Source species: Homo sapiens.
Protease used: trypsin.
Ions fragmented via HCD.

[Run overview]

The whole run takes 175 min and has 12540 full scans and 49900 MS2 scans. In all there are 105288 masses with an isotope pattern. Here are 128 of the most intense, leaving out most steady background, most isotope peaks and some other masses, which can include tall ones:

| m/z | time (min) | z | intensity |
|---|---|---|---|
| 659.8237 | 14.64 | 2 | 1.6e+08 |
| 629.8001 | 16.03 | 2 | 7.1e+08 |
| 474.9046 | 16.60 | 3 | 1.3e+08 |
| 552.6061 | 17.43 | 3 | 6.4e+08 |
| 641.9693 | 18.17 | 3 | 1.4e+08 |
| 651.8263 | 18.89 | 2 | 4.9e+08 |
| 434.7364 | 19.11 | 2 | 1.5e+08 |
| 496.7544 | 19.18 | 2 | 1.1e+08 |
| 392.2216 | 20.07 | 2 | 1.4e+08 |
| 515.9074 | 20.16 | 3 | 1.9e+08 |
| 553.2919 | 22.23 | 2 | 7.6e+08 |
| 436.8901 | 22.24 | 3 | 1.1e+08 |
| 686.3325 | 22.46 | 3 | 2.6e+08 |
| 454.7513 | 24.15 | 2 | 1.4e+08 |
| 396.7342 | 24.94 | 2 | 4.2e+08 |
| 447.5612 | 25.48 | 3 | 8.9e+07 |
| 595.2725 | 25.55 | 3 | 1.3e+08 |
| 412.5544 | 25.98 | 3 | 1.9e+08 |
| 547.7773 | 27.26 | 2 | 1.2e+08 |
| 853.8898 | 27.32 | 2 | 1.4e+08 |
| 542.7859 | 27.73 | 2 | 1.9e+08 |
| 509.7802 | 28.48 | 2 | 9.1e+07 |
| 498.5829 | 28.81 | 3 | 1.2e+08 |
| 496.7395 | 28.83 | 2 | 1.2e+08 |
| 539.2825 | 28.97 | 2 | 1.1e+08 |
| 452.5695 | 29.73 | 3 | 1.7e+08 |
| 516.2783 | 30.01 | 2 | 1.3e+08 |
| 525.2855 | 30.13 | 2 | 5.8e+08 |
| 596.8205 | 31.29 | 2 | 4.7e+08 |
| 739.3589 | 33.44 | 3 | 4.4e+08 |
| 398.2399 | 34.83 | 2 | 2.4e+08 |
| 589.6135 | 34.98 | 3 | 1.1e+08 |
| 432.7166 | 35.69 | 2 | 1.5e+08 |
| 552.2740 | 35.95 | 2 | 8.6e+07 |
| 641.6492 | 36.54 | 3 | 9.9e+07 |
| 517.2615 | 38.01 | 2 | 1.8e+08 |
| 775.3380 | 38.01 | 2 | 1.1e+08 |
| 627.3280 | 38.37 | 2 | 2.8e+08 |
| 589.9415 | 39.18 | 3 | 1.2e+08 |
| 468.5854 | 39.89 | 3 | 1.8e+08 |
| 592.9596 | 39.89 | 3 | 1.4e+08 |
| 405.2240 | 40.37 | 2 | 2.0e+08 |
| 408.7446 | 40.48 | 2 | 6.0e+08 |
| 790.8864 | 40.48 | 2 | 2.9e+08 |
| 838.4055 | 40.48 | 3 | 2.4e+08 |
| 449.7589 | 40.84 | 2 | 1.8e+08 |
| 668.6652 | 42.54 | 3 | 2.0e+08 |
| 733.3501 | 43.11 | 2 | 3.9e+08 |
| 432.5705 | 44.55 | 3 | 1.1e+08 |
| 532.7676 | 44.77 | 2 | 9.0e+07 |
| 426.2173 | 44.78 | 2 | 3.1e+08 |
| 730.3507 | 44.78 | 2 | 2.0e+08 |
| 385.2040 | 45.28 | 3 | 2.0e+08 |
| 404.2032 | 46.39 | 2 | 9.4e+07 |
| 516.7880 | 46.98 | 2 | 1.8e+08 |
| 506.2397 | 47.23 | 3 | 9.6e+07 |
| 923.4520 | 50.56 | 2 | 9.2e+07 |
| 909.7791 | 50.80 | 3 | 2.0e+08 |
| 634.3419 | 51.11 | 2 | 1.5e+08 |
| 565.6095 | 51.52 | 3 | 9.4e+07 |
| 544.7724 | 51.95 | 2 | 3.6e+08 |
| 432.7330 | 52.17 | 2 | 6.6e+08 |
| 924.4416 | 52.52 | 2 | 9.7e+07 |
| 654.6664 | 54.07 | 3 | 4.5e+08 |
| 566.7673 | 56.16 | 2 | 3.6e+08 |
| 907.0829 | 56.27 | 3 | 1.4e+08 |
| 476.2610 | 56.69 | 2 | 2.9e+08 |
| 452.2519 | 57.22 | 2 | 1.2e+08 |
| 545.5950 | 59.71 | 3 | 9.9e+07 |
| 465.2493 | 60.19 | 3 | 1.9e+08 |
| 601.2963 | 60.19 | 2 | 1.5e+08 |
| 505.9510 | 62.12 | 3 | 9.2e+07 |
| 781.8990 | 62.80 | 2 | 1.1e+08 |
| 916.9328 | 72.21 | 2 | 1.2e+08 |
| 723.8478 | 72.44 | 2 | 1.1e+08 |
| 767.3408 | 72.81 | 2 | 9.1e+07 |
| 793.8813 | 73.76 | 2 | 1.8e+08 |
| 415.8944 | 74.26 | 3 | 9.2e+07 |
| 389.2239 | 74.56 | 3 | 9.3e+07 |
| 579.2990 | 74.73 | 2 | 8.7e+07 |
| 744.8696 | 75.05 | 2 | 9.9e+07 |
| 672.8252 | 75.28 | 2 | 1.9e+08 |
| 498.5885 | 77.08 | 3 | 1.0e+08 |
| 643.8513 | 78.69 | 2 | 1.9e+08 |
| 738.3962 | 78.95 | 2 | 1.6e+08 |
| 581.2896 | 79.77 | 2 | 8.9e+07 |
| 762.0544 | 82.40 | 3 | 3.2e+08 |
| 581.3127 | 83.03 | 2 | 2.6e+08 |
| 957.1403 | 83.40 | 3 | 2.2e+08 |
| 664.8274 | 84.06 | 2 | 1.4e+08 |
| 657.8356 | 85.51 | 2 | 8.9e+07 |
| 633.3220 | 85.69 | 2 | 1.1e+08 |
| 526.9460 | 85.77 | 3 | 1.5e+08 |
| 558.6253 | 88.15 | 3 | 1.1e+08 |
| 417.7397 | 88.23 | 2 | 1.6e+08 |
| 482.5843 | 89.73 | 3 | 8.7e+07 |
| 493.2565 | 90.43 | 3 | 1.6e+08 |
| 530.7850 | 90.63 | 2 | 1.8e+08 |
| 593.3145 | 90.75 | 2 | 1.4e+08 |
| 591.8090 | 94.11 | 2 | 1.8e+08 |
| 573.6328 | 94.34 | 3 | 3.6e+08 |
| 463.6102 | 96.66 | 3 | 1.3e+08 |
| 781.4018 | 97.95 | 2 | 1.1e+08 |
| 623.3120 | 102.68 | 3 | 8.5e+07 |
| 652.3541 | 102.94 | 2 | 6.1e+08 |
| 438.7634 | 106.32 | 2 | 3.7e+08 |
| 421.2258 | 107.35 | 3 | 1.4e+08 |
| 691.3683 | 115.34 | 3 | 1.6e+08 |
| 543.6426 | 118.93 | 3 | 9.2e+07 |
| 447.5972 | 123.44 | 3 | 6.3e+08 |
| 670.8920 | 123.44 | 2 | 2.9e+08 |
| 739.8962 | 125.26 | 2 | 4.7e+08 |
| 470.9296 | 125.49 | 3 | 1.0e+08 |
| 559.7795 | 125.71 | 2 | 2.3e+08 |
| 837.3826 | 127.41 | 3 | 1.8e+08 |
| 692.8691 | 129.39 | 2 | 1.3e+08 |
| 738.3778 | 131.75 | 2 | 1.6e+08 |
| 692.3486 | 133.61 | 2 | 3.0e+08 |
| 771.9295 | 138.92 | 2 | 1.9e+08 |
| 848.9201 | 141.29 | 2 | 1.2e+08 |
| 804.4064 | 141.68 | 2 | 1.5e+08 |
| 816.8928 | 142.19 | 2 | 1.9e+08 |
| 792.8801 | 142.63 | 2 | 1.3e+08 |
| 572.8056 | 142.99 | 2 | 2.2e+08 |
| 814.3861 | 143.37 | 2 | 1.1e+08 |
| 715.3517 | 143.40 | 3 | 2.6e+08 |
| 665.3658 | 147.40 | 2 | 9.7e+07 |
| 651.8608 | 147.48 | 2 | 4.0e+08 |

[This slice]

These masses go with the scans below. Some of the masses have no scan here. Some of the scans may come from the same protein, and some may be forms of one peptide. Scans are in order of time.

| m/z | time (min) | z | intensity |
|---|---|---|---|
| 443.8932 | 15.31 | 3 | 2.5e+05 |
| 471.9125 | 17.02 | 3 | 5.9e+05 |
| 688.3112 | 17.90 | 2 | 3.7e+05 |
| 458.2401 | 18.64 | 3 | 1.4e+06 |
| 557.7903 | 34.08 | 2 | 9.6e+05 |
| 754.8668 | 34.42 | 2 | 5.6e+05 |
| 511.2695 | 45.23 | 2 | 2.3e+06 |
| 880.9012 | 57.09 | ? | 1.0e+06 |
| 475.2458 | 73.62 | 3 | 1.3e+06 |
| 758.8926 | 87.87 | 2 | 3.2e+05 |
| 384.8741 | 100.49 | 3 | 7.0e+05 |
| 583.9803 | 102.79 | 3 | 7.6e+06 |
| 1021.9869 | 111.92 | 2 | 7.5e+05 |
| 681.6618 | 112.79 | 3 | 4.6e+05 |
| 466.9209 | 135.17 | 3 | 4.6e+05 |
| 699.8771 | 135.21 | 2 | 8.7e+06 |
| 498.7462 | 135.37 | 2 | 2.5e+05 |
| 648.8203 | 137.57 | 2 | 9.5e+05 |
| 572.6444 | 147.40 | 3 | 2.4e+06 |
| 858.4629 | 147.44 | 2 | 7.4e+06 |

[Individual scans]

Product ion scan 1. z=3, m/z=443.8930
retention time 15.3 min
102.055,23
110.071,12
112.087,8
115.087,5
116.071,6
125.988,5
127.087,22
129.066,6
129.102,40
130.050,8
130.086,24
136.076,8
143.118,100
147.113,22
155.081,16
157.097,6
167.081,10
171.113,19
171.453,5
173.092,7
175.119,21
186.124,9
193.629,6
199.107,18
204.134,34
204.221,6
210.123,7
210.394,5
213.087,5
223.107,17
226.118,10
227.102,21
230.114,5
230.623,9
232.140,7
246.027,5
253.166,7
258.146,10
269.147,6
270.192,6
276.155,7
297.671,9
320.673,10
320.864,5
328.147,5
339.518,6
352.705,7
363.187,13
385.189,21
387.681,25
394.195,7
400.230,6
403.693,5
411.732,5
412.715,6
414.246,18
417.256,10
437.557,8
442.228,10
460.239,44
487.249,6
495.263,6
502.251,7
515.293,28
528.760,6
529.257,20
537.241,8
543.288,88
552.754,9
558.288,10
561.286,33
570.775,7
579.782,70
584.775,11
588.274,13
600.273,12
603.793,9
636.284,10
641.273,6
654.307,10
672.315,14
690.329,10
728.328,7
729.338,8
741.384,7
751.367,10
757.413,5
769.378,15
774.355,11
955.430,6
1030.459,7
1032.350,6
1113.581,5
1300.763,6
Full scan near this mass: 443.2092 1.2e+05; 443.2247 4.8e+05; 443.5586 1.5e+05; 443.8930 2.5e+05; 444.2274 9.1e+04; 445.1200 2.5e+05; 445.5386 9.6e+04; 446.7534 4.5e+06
Plausible peptides:
  LRGSEPETPSEK	99%
Source protein: SRC kinase signaling inhibitor 1 (SRCIN1, Q9C0H9)
Interpreted peaks: immonium E (102.055), immonium R-17 (112.087), b2-17^2 (127.087), y1-18 (129.102), y1-17 (130.086), y1 (147.113), y3-18^2 (173.092), y4^2 (230.623), b2-17 (253.166), y2-18 (258.146), b2 (270.192), y2 (276.155), b6^2 (320.673), PET internal (328.147), y3 (363.187), y7^2 (394.195), b4 (414.246), y4-18 (442.228), y4 (460.239), a5 (515.293), b5 (543.288), y5 (561.286), PETPSE internal (641.273), y6-18 (672.315), y6 (690.329), a7 (741.384), b7-18 (751.367), b7 (769.378)

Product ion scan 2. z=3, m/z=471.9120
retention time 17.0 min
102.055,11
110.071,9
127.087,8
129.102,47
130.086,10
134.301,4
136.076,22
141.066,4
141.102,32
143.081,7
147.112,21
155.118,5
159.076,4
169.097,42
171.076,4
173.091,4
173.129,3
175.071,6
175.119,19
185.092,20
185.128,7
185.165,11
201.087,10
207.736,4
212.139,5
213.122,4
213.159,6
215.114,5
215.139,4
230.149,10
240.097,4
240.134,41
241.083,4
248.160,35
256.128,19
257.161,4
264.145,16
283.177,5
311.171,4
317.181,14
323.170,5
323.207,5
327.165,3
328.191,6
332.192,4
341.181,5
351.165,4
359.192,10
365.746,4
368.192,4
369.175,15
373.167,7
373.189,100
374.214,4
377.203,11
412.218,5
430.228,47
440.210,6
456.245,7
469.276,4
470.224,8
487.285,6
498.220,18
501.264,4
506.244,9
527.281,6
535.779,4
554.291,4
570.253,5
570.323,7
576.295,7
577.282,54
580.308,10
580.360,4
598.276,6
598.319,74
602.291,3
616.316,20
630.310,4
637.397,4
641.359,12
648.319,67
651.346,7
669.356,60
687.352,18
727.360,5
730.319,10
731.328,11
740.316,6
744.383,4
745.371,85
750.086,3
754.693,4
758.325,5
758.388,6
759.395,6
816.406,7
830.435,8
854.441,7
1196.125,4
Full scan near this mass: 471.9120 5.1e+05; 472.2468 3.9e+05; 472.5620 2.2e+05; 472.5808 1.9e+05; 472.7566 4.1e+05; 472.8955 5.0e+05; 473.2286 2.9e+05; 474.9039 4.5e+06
Plausible peptides:
  KTEAPAAPAAQ[+0.9840]ETK	99%
Source protein: Brain acid soluble protein 1 (BASP1, P80723)
Interpreted peaks: immonium E (102.055), y1-18 (129.102), y1-17 (130.086), AP-28 internal (141.102), AA internal (143.081), y1 (147.112), AP internal (169.097), EA-28 internal (173.091), EA internal (201.087), b2-18 (212.139), b2-17 (213.122), b2 (230.149), APA internal (240.134), y2 (248.160), b5^2 (264.145), APAA internal (311.171), b3-18 (341.181), b3 (359.192), EAPA internal (369.175), y7^2 (373.189), y3 (377.203), b4-18 (412.218), b4 (430.228), PAAQ[+0.9840]E internal (498.220), y4 (506.244), b5 (527.281), a6 (570.323), y5 (577.282), b6-18 (580.308), b6 (598.319), y6-18 (630.310), a7 (641.359), y6 (648.319), b7-18 (651.346), b7 (669.356), y7-18 (727.360), y7 (745.371), y8 (816.406)

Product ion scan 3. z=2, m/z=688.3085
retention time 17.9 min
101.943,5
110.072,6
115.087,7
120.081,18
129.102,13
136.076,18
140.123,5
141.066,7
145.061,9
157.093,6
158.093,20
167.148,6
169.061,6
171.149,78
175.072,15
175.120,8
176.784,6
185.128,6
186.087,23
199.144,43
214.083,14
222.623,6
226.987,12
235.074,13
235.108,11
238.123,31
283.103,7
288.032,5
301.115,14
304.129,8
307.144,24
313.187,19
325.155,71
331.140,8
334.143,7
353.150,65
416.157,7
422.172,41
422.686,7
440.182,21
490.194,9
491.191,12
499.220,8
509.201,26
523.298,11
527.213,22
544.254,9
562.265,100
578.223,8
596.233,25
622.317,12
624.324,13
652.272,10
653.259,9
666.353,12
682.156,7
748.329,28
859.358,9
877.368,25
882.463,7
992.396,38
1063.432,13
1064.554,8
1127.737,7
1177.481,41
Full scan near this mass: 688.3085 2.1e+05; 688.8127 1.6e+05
Plausible peptides:
  VVNADEGEPGTC[+57.0215]K	99%
Source protein: NADH dehydrogenase [ubiquinone] flavoprotein 1, mitochondrial (NDUFV1, P49821)
Interpreted peaks: y1-18 (129.102), a2 (171.149), b2 (199.144), NAD internal (301.115), y2 (307.144), b3 (313.187), PGTC[+57.0215] internal (416.157), y5-18 (544.254), y5 (562.265), y7 (748.329), y8-18 (859.358), y8 (877.368), y9 (992.396), y10 (1063.432), y11 (1177.481)

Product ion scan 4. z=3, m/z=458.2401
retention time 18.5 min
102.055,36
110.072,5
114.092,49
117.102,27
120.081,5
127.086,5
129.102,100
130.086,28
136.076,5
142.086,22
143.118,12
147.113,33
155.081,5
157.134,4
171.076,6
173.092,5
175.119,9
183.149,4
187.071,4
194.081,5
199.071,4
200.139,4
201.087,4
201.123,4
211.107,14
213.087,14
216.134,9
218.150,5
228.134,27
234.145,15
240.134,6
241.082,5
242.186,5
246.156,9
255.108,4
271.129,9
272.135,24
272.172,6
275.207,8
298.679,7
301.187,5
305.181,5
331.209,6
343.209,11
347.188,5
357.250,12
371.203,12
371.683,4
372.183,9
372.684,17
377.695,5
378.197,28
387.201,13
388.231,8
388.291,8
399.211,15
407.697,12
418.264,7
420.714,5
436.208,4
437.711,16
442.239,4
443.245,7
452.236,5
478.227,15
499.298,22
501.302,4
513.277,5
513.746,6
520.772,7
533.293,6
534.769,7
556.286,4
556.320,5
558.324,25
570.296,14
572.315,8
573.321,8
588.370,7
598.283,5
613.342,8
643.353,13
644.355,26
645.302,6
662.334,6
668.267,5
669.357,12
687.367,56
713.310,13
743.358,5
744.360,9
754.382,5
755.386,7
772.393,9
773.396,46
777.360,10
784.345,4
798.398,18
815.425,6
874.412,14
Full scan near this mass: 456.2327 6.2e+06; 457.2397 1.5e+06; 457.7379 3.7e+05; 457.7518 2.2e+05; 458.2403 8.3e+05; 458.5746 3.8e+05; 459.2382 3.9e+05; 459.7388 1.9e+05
Plausible peptides:
  RDVKPDEDLASK	99%
Source protein: SRC kinase signaling inhibitor 1 (SRCIN1, Q9C0H9)
Interpreted peaks: immonium E (102.055), y1-18 (129.102), y1-17 (130.086), y1 (147.113), y4-17^2 (201.123), y2-18 (216.134), y2 (234.145), b2-17 (255.108), b2 (272.135), b5^2 (298.679), y3 (305.181), a3 (343.209), b6-18^2 (347.188), b3 (371.203), y4 (418.264), b7^2 (420.714), y8^2 (437.711), p-18^3 (452.236), b8^2 (478.227), b4 (499.298), y5 (533.293), b9^2 (534.769), y6-17 (645.302), y6 (662.334), y7 (777.360), y8 (874.412)

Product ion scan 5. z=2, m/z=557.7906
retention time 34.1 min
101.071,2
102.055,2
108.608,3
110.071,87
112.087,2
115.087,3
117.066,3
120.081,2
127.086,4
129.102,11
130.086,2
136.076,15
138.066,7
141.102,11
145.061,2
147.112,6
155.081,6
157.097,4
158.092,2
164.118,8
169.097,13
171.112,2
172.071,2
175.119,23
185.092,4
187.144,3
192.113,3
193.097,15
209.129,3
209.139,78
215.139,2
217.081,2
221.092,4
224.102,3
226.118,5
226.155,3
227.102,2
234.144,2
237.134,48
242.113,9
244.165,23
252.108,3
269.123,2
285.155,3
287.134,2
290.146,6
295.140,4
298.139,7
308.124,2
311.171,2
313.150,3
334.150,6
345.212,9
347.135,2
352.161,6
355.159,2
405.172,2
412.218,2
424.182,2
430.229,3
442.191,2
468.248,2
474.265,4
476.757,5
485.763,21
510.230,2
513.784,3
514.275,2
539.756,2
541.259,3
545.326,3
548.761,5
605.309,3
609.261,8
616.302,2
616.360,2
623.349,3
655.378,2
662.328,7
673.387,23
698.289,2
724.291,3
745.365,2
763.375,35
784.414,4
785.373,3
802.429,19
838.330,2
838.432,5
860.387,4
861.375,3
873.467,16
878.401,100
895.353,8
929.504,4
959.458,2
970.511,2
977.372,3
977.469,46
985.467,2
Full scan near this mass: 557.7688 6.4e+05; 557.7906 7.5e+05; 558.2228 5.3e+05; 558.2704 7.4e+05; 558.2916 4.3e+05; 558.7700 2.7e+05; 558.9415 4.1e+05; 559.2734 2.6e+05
Plausible peptides:
  SGPAEGASLTPK	99%
Source protein: SRC kinase signaling inhibitor 1 (SRCIN1, Q9C0H9)
Interpreted peaks: immonium E (102.055), a2 (117.066), y1-18 (129.102), y1-17 (130.086), b2 (145.061), y1 (147.112), b3-18 (224.102), y2-18 (226.155), b3 (242.113), y2 (244.165), a4 (285.155), b4-18 (295.140), b4 (313.150), y3 (345.212), b5-18 (424.182), b5 (442.191), y10-18^2 (476.757), y10^2 (485.763), y11^2 (514.275), y5 (545.326), y6 (616.360), y7-18 (655.378), y7 (673.387), y8-18 (784.414), y8 (802.429), y9 (873.467), y10 (970.511)

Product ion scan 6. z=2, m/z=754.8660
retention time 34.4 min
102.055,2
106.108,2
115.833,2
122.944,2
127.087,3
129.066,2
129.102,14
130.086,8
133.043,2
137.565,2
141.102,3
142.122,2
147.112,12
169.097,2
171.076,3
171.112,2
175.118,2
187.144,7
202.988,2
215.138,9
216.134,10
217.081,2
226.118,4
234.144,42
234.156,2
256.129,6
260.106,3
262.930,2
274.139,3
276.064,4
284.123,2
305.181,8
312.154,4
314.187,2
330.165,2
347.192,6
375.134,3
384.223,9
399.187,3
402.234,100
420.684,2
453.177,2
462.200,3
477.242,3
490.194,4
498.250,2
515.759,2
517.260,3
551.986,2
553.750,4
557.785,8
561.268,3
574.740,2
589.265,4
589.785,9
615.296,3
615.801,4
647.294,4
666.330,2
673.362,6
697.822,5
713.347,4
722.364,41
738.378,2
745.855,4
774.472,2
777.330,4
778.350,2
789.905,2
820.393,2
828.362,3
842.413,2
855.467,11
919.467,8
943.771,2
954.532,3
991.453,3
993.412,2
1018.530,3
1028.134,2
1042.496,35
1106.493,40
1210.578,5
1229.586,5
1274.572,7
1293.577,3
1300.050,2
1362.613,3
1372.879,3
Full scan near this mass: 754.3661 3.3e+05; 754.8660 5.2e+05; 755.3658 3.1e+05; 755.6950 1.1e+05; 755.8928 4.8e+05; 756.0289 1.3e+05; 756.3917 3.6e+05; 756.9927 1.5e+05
Plausible peptides: unassigned

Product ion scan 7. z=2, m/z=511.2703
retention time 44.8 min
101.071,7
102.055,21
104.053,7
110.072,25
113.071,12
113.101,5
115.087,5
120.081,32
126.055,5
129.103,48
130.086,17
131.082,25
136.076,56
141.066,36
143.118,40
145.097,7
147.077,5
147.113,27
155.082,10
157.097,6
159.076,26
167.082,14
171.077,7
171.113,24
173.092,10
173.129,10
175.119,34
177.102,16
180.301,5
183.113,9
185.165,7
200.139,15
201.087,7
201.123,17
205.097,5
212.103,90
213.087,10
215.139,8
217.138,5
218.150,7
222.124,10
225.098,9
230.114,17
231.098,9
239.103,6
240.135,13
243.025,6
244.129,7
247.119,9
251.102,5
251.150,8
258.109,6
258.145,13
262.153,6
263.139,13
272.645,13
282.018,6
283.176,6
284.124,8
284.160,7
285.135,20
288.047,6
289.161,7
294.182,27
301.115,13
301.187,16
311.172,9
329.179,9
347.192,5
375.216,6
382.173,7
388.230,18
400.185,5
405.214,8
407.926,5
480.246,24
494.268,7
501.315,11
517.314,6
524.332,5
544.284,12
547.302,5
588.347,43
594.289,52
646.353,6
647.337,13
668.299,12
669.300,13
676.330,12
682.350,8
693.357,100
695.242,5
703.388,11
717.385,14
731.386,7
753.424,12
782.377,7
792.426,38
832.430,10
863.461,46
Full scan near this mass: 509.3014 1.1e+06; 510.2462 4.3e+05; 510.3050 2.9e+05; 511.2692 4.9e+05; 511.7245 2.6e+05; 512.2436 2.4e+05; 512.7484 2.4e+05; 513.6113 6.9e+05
Plausible peptides:
  GTAVVNGEFK	99%
Source protein: Thioredoxin-dependent peroxide reductase, mitochondrial (PRDX3, P30048)
Interpreted peaks: immonium E (102.055), immonium F (120.081), y1-18 (129.103), y1-17 (130.086), a2 (131.082), b2-18 (141.066), y1 (147.113), b2 (159.076), b3-18 (212.103), b3 (230.114), y2 (294.182), NGE internal (301.115), a4 (301.187), b4-18 (311.172), b4 (329.179), VNGE internal (400.185), y3-18 (405.214), y4 (480.246), y5 (594.289), y6-17 (676.330), y6 (693.357), y7 (792.426), y8 (863.461)

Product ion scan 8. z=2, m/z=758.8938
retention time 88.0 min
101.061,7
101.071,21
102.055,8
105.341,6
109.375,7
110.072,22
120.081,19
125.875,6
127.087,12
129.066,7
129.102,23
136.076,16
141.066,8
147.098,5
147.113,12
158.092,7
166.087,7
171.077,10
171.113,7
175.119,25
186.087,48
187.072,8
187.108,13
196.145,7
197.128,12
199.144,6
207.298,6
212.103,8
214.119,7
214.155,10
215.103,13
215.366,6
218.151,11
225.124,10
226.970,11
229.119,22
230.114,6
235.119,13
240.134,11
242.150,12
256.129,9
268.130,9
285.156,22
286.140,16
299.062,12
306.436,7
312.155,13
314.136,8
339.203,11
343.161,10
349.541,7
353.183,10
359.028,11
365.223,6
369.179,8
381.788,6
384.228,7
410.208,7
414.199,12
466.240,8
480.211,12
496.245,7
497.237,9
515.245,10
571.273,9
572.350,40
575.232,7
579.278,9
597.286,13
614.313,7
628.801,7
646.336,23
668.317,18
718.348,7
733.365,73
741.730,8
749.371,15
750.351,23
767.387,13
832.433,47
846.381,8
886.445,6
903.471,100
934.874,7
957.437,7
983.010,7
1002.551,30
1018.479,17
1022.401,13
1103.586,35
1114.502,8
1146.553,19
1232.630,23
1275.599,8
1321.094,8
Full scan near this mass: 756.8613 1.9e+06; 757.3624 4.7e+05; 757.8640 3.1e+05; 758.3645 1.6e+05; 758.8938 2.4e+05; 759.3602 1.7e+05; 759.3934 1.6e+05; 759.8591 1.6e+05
Plausible peptides:
  ANVETVAVSPTIC[+57.0215]R	99%
Source protein: NADH dehydrogenase [ubiquinone] flavoprotein 1, mitochondrial (NDUFV1, P49821)
Interpreted peaks: immonium E (102.055), a2 (158.092), y1 (175.119), b2 (186.087), b3-17 (268.130), b3 (285.156), SPT internal (286.140), NVE internal (343.161), b4 (414.199), b5-18 (497.237), b5 (515.245), b6-17 (597.286), b6 (614.313), y5 (646.336), y6 (733.365), b8-17 (767.387), y7 (832.433), y8-17 (886.445), y8 (903.471), y10 (1103.586), y11 (1232.630)

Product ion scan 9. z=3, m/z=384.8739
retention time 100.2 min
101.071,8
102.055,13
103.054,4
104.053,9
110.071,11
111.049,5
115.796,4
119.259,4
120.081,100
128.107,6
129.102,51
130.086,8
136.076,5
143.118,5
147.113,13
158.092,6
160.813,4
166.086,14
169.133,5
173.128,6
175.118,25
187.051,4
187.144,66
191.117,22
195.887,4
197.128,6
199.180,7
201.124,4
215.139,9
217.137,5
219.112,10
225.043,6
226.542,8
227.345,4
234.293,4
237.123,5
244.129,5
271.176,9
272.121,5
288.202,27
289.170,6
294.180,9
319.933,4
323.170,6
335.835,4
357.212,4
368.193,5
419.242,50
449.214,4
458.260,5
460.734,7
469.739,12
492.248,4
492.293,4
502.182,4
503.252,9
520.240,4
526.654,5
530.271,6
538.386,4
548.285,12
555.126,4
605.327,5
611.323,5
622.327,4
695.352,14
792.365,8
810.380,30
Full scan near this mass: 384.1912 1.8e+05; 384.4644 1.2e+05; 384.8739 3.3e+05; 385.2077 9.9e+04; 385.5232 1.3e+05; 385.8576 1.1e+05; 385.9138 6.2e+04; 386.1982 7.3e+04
Plausible peptides:
  TLKDFEMIR	99%
Source protein: Mitochondrial intermediate peptidase (MIPEP, Q99797)
Interpreted peaks: immonium E (102.055), immonium M (104.053), immonium F (120.081), y1-17 (158.092), y1 (175.118), a2 (187.144), b2-18 (197.128), b2 (215.139), KD internal (244.129), y2-17 (271.176), y2 (288.202), LKD internal (357.212), y3 (419.242), b4 (458.260), y7-18^2 (460.734), y7^2 (469.739), KDFE internal (520.240), y4-18 (530.271), y4 (548.285), b5 (605.327), y5 (695.352), y6-18 (792.365), y6 (810.380)

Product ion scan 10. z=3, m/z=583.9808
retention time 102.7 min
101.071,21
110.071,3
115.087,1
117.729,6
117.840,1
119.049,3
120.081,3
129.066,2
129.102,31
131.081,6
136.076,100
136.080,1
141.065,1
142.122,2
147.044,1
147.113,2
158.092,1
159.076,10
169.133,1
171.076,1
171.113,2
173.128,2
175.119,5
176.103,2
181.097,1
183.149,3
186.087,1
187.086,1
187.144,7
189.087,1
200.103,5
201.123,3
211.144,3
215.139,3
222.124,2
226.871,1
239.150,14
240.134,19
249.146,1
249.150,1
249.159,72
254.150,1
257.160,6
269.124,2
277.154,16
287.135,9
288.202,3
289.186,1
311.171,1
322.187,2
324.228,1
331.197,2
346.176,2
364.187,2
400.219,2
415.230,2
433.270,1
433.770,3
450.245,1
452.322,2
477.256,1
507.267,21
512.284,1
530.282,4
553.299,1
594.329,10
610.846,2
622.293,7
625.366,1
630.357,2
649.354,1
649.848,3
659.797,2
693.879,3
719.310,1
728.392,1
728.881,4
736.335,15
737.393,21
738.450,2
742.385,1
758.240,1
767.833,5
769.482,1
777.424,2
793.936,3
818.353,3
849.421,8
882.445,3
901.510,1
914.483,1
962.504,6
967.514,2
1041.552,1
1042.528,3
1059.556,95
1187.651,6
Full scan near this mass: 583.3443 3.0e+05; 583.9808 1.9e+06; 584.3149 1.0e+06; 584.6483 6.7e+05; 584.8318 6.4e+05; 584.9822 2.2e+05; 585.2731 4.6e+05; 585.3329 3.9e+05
Plausible peptides:
  YLSAQKPLLNDGQFR	99%
Source protein: Carnitine O-palmitoyltransferase 2, mitochondrial (CPT2, P23786)
Interpreted peaks: immonium Q (101.071), immonium F (120.081), SA-28 internal (131.081), immonium Y (136.076), SA-18 internal (141.065), y1-17 (158.092), SA internal (159.076), LS-28 internal (173.128), y1 (175.119), PL-28 internal (183.149), GQ internal (186.087), AQ internal (200.103), LS internal (201.123), PL internal (211.144), a2 (249.159), QK internal (257.160), SAQ-18 internal (269.124), b2 (277.154), SAQ internal (287.135), y2 (322.187), PLL internal (324.228), b3-18 (346.176), b3 (364.187), LSAQ internal (400.219), SAQK internal (415.230), y3 (450.245), KPLL internal (452.322), y4 (507.267), y9^2 (530.282), PLLND internal (553.299), y10^2 (594.329), y5 (622.293), y11-18^2 (649.354), y11-17^2 (649.848), y12^2 (693.879), y6-17 (719.310), y13-18^2 (728.392), y13-17^2 (728.881), y6 (736.335), y13^2 (737.393), y14^2 (793.936), y7 (849.421), b8 (901.510), y8 (962.504), y9-18 (1041.552), y9-17 (1042.528), y9 (1059.556), y10 (1187.651)

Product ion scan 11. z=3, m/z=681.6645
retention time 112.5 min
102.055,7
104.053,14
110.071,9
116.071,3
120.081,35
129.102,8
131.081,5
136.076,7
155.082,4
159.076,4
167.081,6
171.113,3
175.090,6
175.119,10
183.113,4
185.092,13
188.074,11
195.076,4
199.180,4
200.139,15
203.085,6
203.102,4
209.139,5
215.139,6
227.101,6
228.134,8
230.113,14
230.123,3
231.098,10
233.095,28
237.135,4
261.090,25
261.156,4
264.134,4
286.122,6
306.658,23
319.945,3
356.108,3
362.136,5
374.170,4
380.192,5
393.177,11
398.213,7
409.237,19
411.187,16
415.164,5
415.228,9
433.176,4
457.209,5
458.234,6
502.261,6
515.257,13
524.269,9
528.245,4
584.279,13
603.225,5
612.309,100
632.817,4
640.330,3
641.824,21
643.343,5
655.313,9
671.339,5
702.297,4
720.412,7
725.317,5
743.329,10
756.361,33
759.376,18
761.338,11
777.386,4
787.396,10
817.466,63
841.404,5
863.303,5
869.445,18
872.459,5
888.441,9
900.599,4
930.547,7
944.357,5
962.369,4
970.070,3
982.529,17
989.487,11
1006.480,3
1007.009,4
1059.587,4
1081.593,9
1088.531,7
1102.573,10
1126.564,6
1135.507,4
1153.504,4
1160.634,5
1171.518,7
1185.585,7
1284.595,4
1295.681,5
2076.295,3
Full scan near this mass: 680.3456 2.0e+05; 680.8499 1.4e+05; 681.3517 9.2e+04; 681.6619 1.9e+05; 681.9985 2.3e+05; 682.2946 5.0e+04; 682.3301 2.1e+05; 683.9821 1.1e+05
Plausible peptides:
  SAGSASTAGAPPSELFPGPGER	99%
Source protein: SRC kinase signaling inhibitor 1 (SRCIN1, Q9C0H9)
Interpreted peaks: immonium E (102.055), immonium F (120.081), a2 (131.081), b2 (159.076), y1 (175.119), TAG internal (230.113), y6^2 (306.658), b5 (374.170), y7^2 (380.192), PPSE internal (411.187), y4 (458.234), y5 (515.257), PPSEL internal (524.269), y6 (612.309), y12-18^2 (632.817), y12^2 (641.824), PPSELF internal (671.339), b10-18 (743.329), y7 (759.376), b10 (761.338), y8 (872.459), y10 (1088.531), b14-18 (1153.504), b14 (1171.518), y11 (1185.585), b15 (1284.595)

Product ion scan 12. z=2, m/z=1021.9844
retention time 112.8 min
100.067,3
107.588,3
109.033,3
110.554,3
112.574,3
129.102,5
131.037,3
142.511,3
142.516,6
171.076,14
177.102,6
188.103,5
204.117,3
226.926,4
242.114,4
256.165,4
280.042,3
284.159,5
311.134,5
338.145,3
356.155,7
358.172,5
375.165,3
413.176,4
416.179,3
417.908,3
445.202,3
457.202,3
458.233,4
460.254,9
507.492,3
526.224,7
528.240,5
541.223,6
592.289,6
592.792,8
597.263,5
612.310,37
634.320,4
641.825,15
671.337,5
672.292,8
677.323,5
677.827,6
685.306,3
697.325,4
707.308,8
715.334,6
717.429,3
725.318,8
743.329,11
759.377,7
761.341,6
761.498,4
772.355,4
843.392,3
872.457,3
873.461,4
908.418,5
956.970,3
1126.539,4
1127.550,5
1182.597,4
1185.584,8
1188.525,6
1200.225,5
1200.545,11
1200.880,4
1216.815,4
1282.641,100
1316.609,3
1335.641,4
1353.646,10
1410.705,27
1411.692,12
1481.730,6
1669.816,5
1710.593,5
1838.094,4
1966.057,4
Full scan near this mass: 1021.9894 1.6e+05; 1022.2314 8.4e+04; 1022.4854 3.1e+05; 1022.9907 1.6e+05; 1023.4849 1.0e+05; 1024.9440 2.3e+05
The same neutral mass as scan 11, in a different charge state and at about the same time. Shared peaks include scan 11's b10, y4, y6, y7, y8, y11 and y12^2.
Plausible peptides:
  SAGSASTAGAPPSELFPGPGER	90%
Source protein: SRC kinase signaling inhibitor 1 (SRCIN1, Q9C0H9)
Interpreted peaks: a3 (188.103), b5-18 (356.155), y4 (458.233), y6 (612.310), y12^2 (641.825), PPSELF internal (671.337), b9-18 (672.292), b10-18 (743.329), y7 (759.377), b10 (761.341), y8 (872.457), y11 (1185.584), y12 (1282.641), y14 (1410.705), y15 (1481.730), y17 (1669.816)

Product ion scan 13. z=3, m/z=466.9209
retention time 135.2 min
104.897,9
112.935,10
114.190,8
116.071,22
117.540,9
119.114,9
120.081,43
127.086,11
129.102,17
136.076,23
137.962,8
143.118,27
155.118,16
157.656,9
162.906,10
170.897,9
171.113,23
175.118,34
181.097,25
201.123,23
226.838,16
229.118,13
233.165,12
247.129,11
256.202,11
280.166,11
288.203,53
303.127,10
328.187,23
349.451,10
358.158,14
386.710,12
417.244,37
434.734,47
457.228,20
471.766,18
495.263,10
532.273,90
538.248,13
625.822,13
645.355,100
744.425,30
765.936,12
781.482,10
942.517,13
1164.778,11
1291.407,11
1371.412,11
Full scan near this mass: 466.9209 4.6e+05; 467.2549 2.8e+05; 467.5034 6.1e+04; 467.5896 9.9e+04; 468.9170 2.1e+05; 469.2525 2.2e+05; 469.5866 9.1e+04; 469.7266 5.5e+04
Plausible peptides:
  VDLEPTVIDEIR	99%
Source protein: Tubulin alpha-4A chain (TUBA4A, P68366)
Interpreted peaks: y1 (175.118), TV internal (201.123), DL internal (229.118), y2 (288.203), b3 (328.187), DLE internal (358.158), y3 (417.244), b4 (457.228), y8^2 (471.766), y4 (532.273), y5 (645.355), y6 (744.425), y8 (942.517)

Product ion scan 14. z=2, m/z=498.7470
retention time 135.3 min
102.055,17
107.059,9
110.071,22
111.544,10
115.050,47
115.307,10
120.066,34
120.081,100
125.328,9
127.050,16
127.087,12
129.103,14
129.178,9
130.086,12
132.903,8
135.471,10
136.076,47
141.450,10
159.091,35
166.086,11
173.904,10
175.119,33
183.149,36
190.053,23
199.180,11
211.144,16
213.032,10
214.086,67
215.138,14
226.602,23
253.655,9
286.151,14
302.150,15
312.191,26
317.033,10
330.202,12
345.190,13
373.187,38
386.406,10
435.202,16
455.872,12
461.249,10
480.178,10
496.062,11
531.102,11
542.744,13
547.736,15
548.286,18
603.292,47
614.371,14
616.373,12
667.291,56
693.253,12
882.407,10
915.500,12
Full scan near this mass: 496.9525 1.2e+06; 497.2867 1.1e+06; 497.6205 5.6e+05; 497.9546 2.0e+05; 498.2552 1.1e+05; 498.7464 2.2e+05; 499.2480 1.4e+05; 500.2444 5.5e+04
Plausible peptides: unknown

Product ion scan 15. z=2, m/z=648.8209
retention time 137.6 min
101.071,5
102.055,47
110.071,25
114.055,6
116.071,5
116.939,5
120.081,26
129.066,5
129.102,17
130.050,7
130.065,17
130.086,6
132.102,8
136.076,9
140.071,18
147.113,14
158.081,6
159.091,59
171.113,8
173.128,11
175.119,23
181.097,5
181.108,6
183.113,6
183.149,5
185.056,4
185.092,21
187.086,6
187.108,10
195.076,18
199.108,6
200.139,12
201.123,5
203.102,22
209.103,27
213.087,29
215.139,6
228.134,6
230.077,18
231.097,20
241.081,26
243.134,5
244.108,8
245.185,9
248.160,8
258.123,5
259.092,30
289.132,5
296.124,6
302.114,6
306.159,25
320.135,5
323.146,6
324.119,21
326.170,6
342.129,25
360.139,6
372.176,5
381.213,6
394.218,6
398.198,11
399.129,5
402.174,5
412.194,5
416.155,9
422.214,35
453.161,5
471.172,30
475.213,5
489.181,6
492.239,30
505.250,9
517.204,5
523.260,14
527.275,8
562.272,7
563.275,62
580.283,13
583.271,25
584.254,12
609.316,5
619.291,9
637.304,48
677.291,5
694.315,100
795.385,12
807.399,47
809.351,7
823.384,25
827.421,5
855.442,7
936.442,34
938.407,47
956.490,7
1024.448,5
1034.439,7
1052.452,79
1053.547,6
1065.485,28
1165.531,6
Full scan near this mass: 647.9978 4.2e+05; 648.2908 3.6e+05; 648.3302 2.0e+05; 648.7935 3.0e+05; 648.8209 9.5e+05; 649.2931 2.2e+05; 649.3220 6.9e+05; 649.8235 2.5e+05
Plausible peptides:
  HAGGVTGGWDNLL	99%
Source protein: NADH dehydrogenase [ubiquinone] flavoprotein 1, mitochondrial (NDUFV1, P49821)
Interpreted peaks: immonium H (110.071), y1 (132.102), immonium W (159.091), a2 (181.108), b2 (209.103), y2 (245.185), b4 (323.146), a5 (394.218), TGGW internal (402.174), b9^2 (412.194), WDN internal (416.155), b5 (422.214), b6-18 (505.250), b6 (523.260), b7-18 (562.272), b7 (580.283), b12^2 (583.271), b8-18 (619.291), b8 (637.304), a9 (795.385), b9 (823.384), b10 (938.407), y9-18 (956.490), b11-18 (1034.439), b11 (1052.452), b12 (1165.531)

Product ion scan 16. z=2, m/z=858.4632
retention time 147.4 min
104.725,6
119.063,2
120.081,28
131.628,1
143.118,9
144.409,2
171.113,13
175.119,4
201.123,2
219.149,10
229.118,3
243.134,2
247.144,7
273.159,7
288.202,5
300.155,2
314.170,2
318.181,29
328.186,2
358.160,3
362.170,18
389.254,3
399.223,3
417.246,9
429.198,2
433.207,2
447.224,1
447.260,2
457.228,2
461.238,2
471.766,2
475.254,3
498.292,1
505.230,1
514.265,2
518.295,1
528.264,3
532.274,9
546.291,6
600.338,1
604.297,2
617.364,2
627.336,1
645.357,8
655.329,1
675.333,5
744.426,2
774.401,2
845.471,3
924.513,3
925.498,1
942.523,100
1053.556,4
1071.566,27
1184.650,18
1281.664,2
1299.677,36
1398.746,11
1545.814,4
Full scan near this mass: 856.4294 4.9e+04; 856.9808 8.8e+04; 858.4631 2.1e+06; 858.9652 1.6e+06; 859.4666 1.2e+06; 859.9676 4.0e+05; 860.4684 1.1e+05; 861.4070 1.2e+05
Compared with scan 13, the neutral mass is about 317.17 Da heavier. The peaks in common include scan 13's y1, y2, y6, y8 and y8^2. Moved by the same mass: scan 13's b3 to 645.357 (b6 here), b4 to 774.401 (b7 here).
Plausible peptides:
  AVFVDLEPTVIDEIR	99%
Source protein: Tubulin alpha-4A chain (TUBA4A, P68366)
Interpreted peaks: immonium F (120.081), a2 (143.118), b2 (171.113), y1 (175.119), TV internal (201.123), VF-28 internal (219.149), DL internal (229.118), LE internal (243.134), VF internal (247.144), y2 (288.202), b3 (318.181), VDL internal (328.186), DLE internal (358.160), FVD internal (362.170), a4 (389.254), b4 (417.246), VDLE internal (457.228), VFVD internal (461.238), y8^2 (471.766), FVDL internal (475.254), b5-18 (514.265), b5 (532.274), a6 (617.364), b6 (645.357), PTVIDE internal (655.329), y6 (744.426), b7 (774.401), y7 (845.471), y8-18 (924.513), y8-17 (925.498), y8 (942.523), b10-18 (1053.556), b10 (1071.566), b11 (1184.650), b12-18 (1281.664), b12 (1299.677), y12 (1398.746), y13 (1545.814)

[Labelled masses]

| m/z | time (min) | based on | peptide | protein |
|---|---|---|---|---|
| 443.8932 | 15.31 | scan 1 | LRGSEPETPSEK | SRCIN1 |
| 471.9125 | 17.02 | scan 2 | KTEAPAAPAAQ[+0.9840]ETK | BASP1 |
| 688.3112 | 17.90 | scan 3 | VVNADEGEPGTC[+57.0215]K | NDUFV1 |
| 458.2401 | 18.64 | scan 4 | RDVKPDEDLASK | SRCIN1 |
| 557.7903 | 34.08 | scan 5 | SGPAEGASLTPK | SRCIN1 |
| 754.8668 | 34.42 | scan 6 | unknown | - |
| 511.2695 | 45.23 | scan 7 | GTAVVNGEFK | PRDX3 |
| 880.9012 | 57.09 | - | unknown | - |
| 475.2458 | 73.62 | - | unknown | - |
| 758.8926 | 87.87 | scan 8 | ANVETVAVSPTIC[+57.0215]R | NDUFV1 |
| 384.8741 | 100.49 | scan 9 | TLKDFEMIR | MIPEP |
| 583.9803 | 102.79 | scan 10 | YLSAQKPLLNDGQFR | CPT2 |
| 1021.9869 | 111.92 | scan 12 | SAGSASTAGAPPSELFPGPGER | SRCIN1 |
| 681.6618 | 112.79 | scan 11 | SAGSASTAGAPPSELFPGPGER | SRCIN1 |
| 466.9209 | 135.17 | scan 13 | VDLEPTVIDEIR | TUBA4A |
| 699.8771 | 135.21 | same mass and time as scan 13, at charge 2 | VDLEPTVIDEIR | TUBA4A |
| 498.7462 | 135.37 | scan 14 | unknown | - |
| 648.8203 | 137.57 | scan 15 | HAGGVTGGWDNLL | NDUFV1 |
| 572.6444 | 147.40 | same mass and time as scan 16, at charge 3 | AVFVDLEPTVIDEIR | TUBA4A |
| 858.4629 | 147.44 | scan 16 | AVFVDLEPTVIDEIR | TUBA4A |

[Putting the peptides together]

- Scans 1, 4, 5, 11 and 12: 4 peptides of SRC kinase signaling inhibitor 1 (SRCIN1, Q9C0H9). These scans cover residues 372-383, 529-550, 589-600 and 875-886 of its 1183 residues.
- Scans 3, 8 and 15: 3 peptides of NADH dehydrogenase [ubiquinone] flavoprotein 1, mitochondrial (NDUFV1, P49821). These scans cover residues 114-126, 243-256 and 303-315 of its 464 residues.
- Scans 13 and 16: 2 peptides of Tubulin alpha-4A chain (TUBA4A, P68366). These scans cover residues 65-79 of its 448 residues.